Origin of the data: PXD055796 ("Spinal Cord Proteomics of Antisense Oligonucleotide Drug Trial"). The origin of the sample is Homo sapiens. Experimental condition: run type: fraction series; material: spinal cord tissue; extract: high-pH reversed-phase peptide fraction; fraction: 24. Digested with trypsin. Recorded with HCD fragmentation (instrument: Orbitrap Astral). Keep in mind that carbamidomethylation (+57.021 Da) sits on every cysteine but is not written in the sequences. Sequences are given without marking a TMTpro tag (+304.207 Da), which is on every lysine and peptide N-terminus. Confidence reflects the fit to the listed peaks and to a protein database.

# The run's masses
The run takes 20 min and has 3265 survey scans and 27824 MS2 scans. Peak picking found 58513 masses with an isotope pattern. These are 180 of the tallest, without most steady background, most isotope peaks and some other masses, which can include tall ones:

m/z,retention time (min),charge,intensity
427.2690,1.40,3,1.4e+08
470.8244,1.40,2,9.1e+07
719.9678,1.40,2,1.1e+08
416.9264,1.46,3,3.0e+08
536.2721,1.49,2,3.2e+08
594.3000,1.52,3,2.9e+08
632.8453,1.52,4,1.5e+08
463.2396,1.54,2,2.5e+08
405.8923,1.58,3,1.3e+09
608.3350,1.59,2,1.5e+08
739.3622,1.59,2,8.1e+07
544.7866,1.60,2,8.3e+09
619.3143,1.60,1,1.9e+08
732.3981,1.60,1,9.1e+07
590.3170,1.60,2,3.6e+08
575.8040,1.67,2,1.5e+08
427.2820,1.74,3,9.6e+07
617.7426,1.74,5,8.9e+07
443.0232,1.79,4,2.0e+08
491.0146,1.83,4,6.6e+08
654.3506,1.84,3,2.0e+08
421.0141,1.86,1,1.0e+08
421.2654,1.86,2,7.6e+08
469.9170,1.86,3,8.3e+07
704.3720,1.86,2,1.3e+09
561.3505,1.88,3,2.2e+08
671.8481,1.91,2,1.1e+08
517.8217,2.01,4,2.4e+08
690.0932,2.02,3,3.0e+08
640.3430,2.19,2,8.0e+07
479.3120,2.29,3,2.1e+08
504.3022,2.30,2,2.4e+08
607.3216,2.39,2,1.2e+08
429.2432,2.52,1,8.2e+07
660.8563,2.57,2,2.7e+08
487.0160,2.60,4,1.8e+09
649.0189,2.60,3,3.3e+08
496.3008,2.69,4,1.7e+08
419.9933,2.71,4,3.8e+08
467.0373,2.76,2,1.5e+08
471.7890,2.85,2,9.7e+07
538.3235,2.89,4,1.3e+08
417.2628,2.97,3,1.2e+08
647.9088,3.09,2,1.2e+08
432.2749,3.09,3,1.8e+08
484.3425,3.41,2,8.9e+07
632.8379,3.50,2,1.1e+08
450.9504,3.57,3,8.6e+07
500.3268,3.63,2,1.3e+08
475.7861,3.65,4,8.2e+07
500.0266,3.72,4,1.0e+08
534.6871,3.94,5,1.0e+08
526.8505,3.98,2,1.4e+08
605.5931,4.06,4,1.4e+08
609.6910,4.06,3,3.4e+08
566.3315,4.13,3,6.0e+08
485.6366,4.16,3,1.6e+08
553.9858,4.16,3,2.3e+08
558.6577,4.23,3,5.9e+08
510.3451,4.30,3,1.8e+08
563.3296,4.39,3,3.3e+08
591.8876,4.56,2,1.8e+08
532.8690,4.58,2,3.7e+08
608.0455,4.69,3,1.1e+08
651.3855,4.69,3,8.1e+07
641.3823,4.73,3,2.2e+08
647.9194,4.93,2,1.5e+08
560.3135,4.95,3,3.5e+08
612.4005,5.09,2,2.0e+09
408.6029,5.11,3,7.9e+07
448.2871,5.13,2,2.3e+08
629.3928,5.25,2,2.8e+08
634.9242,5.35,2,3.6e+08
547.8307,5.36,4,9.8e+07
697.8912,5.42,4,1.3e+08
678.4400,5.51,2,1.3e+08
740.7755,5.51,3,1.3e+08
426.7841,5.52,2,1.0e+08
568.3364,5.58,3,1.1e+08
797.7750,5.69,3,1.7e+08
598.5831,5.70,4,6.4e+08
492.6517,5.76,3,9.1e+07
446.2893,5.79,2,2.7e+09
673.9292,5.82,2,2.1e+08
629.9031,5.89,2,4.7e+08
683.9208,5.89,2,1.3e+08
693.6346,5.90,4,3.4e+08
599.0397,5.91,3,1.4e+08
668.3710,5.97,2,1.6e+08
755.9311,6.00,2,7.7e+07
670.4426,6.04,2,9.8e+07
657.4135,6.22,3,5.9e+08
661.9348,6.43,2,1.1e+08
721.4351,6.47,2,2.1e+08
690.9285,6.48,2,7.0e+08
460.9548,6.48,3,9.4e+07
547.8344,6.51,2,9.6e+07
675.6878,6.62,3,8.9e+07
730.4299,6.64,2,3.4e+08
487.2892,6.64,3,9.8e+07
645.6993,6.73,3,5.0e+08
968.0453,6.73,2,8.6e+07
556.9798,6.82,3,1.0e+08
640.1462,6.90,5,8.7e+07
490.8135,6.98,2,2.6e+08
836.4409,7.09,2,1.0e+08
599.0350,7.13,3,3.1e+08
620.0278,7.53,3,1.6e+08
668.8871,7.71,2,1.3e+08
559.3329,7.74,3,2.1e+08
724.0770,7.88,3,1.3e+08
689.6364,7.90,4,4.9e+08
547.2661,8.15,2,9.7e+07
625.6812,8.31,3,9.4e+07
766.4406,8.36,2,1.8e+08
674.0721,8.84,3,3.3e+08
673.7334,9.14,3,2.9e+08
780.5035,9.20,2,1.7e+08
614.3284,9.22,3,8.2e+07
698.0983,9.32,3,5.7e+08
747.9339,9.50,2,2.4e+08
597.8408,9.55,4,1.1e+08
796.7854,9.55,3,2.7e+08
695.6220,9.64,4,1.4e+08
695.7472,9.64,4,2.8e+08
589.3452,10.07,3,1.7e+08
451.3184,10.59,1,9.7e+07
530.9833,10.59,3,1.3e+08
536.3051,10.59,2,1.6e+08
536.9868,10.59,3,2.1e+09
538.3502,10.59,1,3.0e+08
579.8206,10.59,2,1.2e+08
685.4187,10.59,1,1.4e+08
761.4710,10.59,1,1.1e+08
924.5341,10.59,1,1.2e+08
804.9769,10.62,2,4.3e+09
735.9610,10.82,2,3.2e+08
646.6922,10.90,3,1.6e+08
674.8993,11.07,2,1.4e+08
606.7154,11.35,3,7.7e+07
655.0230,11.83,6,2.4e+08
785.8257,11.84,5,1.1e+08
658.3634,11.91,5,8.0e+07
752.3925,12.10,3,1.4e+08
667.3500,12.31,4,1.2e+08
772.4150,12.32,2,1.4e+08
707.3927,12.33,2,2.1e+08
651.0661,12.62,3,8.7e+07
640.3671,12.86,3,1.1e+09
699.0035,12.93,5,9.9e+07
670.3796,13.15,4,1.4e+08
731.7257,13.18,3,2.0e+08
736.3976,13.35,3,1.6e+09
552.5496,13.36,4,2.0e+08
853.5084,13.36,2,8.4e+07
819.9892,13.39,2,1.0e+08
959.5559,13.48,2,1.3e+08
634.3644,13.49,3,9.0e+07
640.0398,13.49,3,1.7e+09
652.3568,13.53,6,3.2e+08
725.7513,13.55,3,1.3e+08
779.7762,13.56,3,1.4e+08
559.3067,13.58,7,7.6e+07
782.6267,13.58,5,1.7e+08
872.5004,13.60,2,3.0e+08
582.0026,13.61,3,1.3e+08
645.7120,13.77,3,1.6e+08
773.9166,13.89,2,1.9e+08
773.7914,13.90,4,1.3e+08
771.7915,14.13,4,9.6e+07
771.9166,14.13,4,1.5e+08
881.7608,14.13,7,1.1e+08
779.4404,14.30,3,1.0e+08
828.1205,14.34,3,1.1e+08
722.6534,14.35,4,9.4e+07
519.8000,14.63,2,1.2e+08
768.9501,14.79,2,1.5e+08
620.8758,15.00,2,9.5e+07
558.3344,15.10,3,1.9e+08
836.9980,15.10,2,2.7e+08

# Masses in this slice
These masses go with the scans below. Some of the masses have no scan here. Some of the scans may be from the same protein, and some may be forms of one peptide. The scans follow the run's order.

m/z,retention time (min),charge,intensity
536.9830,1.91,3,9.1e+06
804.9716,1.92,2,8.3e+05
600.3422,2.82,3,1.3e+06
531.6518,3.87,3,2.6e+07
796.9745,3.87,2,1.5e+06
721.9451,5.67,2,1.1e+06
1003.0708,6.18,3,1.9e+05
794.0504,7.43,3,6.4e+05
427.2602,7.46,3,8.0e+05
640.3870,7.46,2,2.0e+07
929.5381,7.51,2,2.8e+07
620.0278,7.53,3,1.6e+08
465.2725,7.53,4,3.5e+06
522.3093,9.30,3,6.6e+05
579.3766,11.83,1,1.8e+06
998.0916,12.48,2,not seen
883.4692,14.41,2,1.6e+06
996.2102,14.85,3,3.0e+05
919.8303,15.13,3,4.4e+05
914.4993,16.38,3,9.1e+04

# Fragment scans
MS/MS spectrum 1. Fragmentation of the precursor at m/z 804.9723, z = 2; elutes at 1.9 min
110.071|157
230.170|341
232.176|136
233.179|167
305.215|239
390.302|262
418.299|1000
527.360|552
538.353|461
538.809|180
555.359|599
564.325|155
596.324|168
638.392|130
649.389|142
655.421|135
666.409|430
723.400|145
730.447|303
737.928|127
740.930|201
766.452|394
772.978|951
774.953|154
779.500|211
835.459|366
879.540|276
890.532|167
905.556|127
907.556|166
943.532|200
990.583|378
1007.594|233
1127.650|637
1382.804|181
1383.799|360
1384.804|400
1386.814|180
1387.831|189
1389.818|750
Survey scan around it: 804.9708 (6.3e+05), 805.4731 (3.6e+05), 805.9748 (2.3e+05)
Annotation:
imm H	110.071
tag ion	305.215
a1	390.302
b1	418.299
a2	527.360
y2	538.353
b2	555.359
y7-CH4SO²⁺	564.325
y7²⁺	596.324
b3-CH4SO	638.392
y3-NH3	649.389
y3	666.409
b4-CH4SO	766.452
precursor-CH4SO²⁺	772.978
y4	779.500
b5-CH4SO	879.540
y5-NH3	890.532
y5	907.556
b5	943.532
b6-CH4SO	1007.594
y7-CH4SO	1127.650
Peptide: LHM[Oxidation]QLQSK
Probability: 99%
Not ruled out: n/a

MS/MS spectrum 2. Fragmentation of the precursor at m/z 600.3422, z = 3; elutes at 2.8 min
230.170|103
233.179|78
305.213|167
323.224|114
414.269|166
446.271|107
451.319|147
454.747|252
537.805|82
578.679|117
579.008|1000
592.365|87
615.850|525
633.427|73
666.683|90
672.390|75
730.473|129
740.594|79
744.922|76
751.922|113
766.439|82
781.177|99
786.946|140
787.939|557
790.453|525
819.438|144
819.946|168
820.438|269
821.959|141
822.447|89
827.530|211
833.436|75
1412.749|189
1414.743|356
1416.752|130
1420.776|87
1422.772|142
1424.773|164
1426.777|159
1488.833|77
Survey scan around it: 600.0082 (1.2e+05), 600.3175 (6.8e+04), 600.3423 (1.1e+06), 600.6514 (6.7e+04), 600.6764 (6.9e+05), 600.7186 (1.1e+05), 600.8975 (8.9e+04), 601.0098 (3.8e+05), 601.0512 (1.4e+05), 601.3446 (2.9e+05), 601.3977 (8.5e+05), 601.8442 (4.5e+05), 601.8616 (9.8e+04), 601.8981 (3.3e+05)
Annotation:
tag ion	305.213
y5-CH4SO²⁺	414.269
y5²⁺	446.271
y1	451.319
b5²⁺	454.747
precursor-CH4SO³⁺	579.008
b3	592.365
y3-CH4SO	633.427
y4-CH4SO	730.473
y5-CH4SO	827.530
Peptide: SLSCRPPM[Oxidation]VK
Probability: 90%
Not ruled out: n/a

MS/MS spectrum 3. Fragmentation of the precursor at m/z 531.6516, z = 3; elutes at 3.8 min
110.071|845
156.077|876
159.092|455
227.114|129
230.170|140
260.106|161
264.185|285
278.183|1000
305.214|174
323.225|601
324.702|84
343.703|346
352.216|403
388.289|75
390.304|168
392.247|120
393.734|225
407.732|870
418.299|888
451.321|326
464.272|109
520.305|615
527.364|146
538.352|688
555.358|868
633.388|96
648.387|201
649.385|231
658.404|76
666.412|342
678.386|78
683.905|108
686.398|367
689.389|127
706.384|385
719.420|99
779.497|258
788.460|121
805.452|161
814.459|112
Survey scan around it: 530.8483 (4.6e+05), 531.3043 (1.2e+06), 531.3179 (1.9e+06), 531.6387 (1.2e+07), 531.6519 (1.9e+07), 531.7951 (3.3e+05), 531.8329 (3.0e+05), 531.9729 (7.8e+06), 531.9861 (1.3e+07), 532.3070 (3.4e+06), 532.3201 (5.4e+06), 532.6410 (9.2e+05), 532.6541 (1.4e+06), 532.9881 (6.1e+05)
Relative to scan 1, this peptide measures about 16.00 Da lighter. Shared peaks include that scan's b1, b2, y2, y3 and y4.
Annotation:
imm H	110.071
MQ internal	260.106
b2²⁺	278.183
tag ion	305.214
y3-H2O²⁺	324.702
b3²⁺	343.703
a1	390.304
b4²⁺	407.732
b1	418.299
y1	451.321
b5²⁺	464.272
a2	527.364
y2	538.352
b2	555.358
y3-NH3	649.385
a3	658.404
y3	666.412
b3	686.398
y4	779.497
b4	814.459
Peptide: LHMQLQSK
Probability: 99%
Not ruled out: n/a

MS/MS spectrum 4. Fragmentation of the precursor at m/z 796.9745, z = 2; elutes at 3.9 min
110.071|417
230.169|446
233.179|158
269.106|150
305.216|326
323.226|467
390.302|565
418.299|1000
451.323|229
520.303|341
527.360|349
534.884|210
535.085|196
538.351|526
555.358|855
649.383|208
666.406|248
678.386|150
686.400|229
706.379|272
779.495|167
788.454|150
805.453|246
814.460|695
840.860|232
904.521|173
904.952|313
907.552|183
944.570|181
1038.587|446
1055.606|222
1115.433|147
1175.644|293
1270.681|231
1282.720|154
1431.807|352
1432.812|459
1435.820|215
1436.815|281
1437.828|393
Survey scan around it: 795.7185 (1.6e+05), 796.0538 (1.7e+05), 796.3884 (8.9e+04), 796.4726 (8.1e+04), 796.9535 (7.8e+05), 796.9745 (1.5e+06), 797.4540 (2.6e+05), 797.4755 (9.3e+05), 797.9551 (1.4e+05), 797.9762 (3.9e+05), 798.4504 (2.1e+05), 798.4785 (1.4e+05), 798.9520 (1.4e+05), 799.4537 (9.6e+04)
Same neutral mass as scan 3, in a different charge state and at about the same time. Recurring here: scan 3's b1, b2, b3, b4, y1, y2, y3 and y4.
Annotation:
imm H	110.071
HM internal	269.106
tag ion	305.216
a1	390.302
b1	418.299
y1	451.323
a2	527.360
y2	538.351
b2	555.358
y3-NH3	649.383
y3	666.406
b3	686.400
y4	779.495
precursor-NH3²⁺	788.454
b4	814.460
y5	907.552
y6	1038.587
b6	1055.606
y7	1175.644
Peptide: LHMQLQSK
Probability: 99%
Not ruled out: n/a

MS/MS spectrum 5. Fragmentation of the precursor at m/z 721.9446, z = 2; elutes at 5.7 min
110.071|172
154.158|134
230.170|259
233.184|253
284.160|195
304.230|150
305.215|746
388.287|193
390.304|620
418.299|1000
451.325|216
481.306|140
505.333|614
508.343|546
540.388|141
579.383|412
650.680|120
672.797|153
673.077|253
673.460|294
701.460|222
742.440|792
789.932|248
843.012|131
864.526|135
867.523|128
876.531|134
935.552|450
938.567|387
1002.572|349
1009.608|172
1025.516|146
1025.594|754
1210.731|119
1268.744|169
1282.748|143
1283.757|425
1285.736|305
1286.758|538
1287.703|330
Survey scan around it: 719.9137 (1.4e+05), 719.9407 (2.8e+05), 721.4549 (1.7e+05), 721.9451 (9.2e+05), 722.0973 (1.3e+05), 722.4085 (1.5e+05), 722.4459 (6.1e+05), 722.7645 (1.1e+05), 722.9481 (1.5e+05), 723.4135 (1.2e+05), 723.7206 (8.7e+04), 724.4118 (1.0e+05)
Annotation:
SPV internal	284.160
tag ion	305.215
a1	390.304
b1	418.299
y1	451.325
b2	505.333
y2	508.343
y3	579.383
a4	673.460
b4	701.460
y4	742.440
b5	864.526
b6	935.552
y6	938.567
y7	1025.594
Peptide: LSPVYAGK
Probability: 99%
Not ruled out: n/a

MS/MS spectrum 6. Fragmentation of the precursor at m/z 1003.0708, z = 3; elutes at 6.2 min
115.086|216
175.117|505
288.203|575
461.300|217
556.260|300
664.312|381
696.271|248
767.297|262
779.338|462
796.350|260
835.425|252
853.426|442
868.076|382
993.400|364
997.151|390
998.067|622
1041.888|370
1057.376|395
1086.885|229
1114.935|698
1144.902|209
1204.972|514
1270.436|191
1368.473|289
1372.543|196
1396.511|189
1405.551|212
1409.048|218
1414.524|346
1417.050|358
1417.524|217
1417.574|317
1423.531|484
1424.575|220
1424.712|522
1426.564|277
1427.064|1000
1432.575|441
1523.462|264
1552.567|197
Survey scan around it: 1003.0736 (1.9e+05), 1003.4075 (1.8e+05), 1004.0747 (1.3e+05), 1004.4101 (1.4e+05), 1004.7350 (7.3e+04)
Annotation:
y1	175.117
y2	288.203
b2	461.300
y5	664.312
y6	779.338
b5	835.425
y18²⁺	1086.885
y12	1417.574
Peptide: GVCVDGQCICDSEYSGDDCSELR with a sodium ion in place of a proton (+21.982 Da); the site is not settled
Probability: 40%
Not ruled out: something unlisted (confidence 60%)

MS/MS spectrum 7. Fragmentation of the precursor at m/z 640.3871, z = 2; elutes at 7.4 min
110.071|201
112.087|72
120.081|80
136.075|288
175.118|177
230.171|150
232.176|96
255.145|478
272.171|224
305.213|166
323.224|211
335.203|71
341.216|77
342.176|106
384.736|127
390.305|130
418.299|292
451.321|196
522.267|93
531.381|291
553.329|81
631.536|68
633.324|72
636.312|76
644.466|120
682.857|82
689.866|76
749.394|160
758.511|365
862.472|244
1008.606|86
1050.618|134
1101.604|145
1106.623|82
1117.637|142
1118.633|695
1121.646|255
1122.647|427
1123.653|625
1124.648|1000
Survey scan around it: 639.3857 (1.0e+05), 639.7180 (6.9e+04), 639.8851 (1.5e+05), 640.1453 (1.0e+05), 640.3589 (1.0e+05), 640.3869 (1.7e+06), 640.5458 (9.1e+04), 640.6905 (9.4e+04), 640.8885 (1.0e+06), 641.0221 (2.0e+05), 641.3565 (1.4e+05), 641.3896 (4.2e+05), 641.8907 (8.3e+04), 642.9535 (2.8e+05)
Annotation:
imm R-NH3	112.087
imm Y	136.075
y1	175.118
y2-NH3	255.145
y2	272.171
tag ion	305.213
ILN internal	341.216
y3-NH3	342.176
a1	390.305
b1	418.299
y4	522.267
b2	531.381
y5	636.312
b3	644.466
y6	749.394
b4	758.511
y7	862.472
b6	1008.606
Peptide: LILNYSPR
Probability: 99%
Not ruled out: n/a

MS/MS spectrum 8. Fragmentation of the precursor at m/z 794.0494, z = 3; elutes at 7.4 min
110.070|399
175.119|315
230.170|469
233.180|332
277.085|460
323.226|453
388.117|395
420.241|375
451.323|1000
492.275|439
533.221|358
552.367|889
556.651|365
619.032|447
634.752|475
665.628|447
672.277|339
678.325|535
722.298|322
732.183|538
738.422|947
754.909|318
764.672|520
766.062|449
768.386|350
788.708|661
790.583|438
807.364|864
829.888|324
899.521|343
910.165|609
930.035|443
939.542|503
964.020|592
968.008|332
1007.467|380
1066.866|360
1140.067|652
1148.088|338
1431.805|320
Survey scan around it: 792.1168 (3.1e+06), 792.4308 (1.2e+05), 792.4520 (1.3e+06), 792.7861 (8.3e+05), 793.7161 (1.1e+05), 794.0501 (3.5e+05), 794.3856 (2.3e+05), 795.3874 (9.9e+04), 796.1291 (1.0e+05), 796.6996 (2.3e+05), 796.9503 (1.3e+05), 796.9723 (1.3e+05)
Annotation:
b1	420.241
y1	451.323
y2	552.367
b3	678.325
y4	738.422
b4	807.364
Peptide: DEEEEM[Oxidation]MEVSLDATK
Probability: 50%
Not ruled out: DEEEEMM[Oxidation]EVSLDATK (confidence 40%)
The site of the modification is ambiguous.

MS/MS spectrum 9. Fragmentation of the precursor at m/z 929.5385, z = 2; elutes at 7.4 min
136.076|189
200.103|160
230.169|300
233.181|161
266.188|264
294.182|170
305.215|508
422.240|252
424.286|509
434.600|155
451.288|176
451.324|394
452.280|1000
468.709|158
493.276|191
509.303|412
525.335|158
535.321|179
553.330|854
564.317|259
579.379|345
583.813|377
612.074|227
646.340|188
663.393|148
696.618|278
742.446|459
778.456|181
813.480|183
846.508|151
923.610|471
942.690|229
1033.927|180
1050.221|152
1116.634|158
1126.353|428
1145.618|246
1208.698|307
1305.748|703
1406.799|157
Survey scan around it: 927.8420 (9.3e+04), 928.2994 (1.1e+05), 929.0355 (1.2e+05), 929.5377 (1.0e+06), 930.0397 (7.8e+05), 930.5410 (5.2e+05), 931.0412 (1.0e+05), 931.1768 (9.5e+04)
Annotation:
imm Y	136.076
QA internal	200.103
PPV internal	294.182
tag ion	305.215
PPVQ internal	422.240
a1	424.286
y1	451.324
b1	452.280
PPVQA internal	493.276
a2	525.335
b2-H2O	535.321
b2	553.330
PPVQAA internal	564.317
y2	579.379
y3	742.446
y4	813.480
b5	846.508
b8	1116.634
y8	1208.698
y9	1305.748
y10	1406.799
Peptide: FTPPVQAAYQK
Probability: 99%
Not ruled out: n/a

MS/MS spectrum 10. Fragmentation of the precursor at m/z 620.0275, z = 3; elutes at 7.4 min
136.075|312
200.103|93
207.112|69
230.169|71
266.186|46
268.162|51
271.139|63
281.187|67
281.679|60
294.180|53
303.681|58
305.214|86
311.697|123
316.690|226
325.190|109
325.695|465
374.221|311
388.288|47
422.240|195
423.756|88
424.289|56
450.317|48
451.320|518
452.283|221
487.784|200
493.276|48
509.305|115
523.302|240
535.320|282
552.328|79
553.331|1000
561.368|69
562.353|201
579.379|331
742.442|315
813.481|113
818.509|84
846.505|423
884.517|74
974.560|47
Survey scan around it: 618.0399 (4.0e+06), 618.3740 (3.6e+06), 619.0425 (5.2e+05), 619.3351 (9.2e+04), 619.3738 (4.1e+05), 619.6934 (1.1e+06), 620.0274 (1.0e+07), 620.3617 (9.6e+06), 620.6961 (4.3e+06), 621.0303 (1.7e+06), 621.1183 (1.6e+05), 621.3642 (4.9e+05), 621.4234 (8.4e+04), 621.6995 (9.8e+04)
Same neutral mass as scan 9, in a different charge state and at about the same time. Recurring here: that scan's b1, b2, b5, y1, y2, y3 and y4.
Annotation:
imm Y	136.075
QA internal	200.103
QAA internal	271.139
y2-NH3²⁺	281.679
PPV internal	294.180
tag ion	305.214
PVQ internal	325.190
PPVQ internal	422.240
a1	424.289
y1	451.320
b1	452.283
PPVQA internal	493.276
b2-H2O	535.320
b2	553.331
y2-H2O	561.368
y2-NH3	562.353
y2	579.379
y3	742.442
y4	813.481
a5	818.509
b5	846.505
y5	884.517
b6	974.560
Peptide: FTPPVQAAYQK
Probability: 99%
Not ruled out: n/a

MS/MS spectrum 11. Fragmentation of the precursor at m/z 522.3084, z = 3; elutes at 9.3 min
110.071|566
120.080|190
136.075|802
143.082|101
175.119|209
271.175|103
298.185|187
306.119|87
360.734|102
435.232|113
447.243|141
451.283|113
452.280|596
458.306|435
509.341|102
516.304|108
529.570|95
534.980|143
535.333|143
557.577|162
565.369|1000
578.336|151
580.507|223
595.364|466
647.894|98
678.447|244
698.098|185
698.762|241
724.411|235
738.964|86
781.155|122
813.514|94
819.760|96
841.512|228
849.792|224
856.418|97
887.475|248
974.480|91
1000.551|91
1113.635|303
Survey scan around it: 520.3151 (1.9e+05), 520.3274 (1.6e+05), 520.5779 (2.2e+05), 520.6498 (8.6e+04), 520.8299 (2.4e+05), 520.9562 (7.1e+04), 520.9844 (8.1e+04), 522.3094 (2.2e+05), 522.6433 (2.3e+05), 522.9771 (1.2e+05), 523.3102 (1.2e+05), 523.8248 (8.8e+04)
Annotation:
imm H	110.071
imm F	120.080
imm Y	136.075
y1	175.119
y2-NH3	271.175
y5²⁺	298.185
y7-H2O²⁺	435.232
b1	452.280
y4	458.306
precursor-H2O³⁺	516.304
b2	565.369
y5-NH3	578.336
y5	595.364
b3	678.447
y6	724.411
a4	813.514
b4	841.512
y7	887.475
y8	1000.551
y9	1113.635
Peptide: FILYEHGLLR
Probability: 99%
Not ruled out: n/a

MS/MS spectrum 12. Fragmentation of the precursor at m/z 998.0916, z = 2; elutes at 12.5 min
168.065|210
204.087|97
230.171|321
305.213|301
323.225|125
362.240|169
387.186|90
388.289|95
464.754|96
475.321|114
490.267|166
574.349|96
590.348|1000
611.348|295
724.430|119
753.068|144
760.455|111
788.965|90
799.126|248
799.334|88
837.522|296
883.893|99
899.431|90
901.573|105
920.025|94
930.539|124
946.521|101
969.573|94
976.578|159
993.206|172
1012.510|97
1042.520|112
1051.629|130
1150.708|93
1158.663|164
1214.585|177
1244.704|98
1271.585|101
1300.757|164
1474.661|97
Annotation:
tag ion	305.213
b1	362.240
b2	475.321
b3	590.348
y2	611.348
y3	724.430
y4	837.522
b7	946.521
y7	1150.708
b9	1158.663
Peptide: GLDPTGTVILLCK
Probability: 99%
Not ruled out: n/a

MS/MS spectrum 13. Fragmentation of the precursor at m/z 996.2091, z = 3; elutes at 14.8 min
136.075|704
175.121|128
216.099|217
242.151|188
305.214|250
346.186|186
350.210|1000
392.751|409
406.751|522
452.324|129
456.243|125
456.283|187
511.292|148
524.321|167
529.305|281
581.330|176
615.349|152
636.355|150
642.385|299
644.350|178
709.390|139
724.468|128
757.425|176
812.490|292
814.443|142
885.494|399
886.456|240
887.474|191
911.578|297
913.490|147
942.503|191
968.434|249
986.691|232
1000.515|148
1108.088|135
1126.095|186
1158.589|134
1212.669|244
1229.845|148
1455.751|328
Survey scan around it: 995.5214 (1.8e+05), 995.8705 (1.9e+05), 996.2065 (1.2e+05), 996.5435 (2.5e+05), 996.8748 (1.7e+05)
Annotation:
imm Y	136.075
y1	175.121
SQ internal	216.099
QI internal	242.151
tag ion	305.214
y3	346.186
b4²⁺	350.210
b5²⁺	406.751
INEV internal	456.243
b6²⁺	456.283
b2-H2O	511.292
b2	529.305
b8²⁺	581.330
b9-H2O²⁺	636.355
b3	642.385
y6	644.350
b10²⁺	709.390
y7	757.425
b5	812.490
b12-NH3²⁺	814.443
y8	885.494
b13²⁺	887.474
b6	911.578
y9	1000.515
y11	1212.669
y13	1455.751
Peptide: SHIGLVYSQQINEVLDQLANLNGR selected as M+1
Probability: 99%
Not ruled out: n/a

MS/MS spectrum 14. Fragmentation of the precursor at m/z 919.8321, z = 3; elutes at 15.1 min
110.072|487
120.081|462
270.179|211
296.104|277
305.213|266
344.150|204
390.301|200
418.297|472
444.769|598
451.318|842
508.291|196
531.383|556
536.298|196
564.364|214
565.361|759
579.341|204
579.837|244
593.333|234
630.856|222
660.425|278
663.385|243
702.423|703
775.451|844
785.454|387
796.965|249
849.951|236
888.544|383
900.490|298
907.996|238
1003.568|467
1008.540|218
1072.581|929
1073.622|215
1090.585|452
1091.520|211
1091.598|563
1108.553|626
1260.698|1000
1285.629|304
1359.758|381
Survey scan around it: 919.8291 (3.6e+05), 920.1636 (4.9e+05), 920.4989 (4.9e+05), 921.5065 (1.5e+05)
Annotation:
imm H	110.072
LGV internal	270.179
tag ion	305.213
a1	390.301
b1	418.297
y1	451.318
b2	531.383
y2	565.361
b3	660.425
y3	702.423
b4	775.451
y4-CH4SO	785.454
b5	888.544
b6	1003.568
b7-H2O	1072.581
b7	1090.585
y6-CH4SO	1108.553
b9	1260.698
y7	1285.629
b10	1359.758
Peptide: ILEDLDSLGVLICYM[Oxidation]HNK
Probability: 99%
Not ruled out: n/a

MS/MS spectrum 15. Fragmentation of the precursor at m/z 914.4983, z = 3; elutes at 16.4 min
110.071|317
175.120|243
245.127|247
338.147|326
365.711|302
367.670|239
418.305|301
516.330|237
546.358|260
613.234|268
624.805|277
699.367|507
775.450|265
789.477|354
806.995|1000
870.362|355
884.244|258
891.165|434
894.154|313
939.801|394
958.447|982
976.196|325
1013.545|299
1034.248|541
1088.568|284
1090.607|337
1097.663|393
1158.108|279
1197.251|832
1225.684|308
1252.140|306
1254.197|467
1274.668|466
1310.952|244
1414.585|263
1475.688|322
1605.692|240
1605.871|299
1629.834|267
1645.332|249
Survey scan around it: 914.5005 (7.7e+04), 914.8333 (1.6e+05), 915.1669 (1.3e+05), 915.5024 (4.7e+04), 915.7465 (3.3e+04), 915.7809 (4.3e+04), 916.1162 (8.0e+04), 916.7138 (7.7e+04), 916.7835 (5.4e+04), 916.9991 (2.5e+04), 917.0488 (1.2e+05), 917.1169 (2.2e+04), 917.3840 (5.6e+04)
Relative to scan 14, the neutral mass is about 16.00 Da lighter. Recurring here: scan 14's b1, b4 and b7.
Annotation:
imm H	110.071
b1	418.305
b4	775.450
b7	1090.607
Peptide: ILEDLDSLGVLICYMHNK
Probability: 60%
Not ruled out: LM[Oxidation]RDHVPPVHPEMPPGVRLSR selected as M+1 (confidence 15%); something unlisted (confidence 25%)
Another sequence also explains some of the peaks.

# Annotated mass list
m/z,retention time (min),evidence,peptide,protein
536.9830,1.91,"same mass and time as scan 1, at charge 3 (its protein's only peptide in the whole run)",LHM[Oxidation]QLQSK,NAPB (rests on one peptide)
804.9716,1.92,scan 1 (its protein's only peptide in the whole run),LHM[Oxidation]QLQSK,NAPB (rests on one peptide)
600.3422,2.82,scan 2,SLSCRPPM[Oxidation]VK,VWF
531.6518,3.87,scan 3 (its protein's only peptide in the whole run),LHMQLQSK,NAPB (rests on one peptide)
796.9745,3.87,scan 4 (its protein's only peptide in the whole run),LHMQLQSK,NAPB (rests on one peptide)
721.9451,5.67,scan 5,LSPVYAGK,VWF
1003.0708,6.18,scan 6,GVCVDGQCICDSEYSGDDCSELR + a sodium ion in place of a proton (+21.982 Da) (site open) (only a guess),"TNR, if the peptide is right"
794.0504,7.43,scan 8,DEEEEM[Oxidation]MEVSLDATK (site uncertain),TNR
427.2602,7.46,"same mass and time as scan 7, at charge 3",LILNYSPR,TNR
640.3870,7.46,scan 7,LILNYSPR,TNR
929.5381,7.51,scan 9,FTPPVQAAYQK,HBB (or a close relative)
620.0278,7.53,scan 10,FTPPVQAAYQK,HBB (or a close relative)
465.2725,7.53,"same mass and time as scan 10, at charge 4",FTPPVQAAYQK,HBB (or a close relative)
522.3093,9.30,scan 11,FILYEHGLLR,MPRIP
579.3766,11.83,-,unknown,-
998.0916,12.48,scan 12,GLDPTGTVILLCK,SKIC2
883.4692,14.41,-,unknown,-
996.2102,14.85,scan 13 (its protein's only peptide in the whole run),SHIGLVYSQQINEVLDQLANLNGR selected as M+1,MADD (rests on one peptide)
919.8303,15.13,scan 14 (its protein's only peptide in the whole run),ILEDLDSLGVLICYM[Oxidation]HNK,ACOT9 (rests on one peptide)
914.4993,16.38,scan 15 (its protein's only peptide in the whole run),ILEDLDSLGVLICYMHNK (uncertain),"ACOT9, if the peptide is right (rests on one peptide)"

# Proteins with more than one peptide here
- Scans 2 and 5: 2 peptides of von Willebrand factor (VWF, P04275). These scans cover residues 512-519 and 764-773 of its 2813 residues.
- Scans 7 and 8: 2 peptides of Tenascin-R (TNR, Q92752). These scans cover residues 804-826 of its 1358 residues. Scan 6 may belong here too.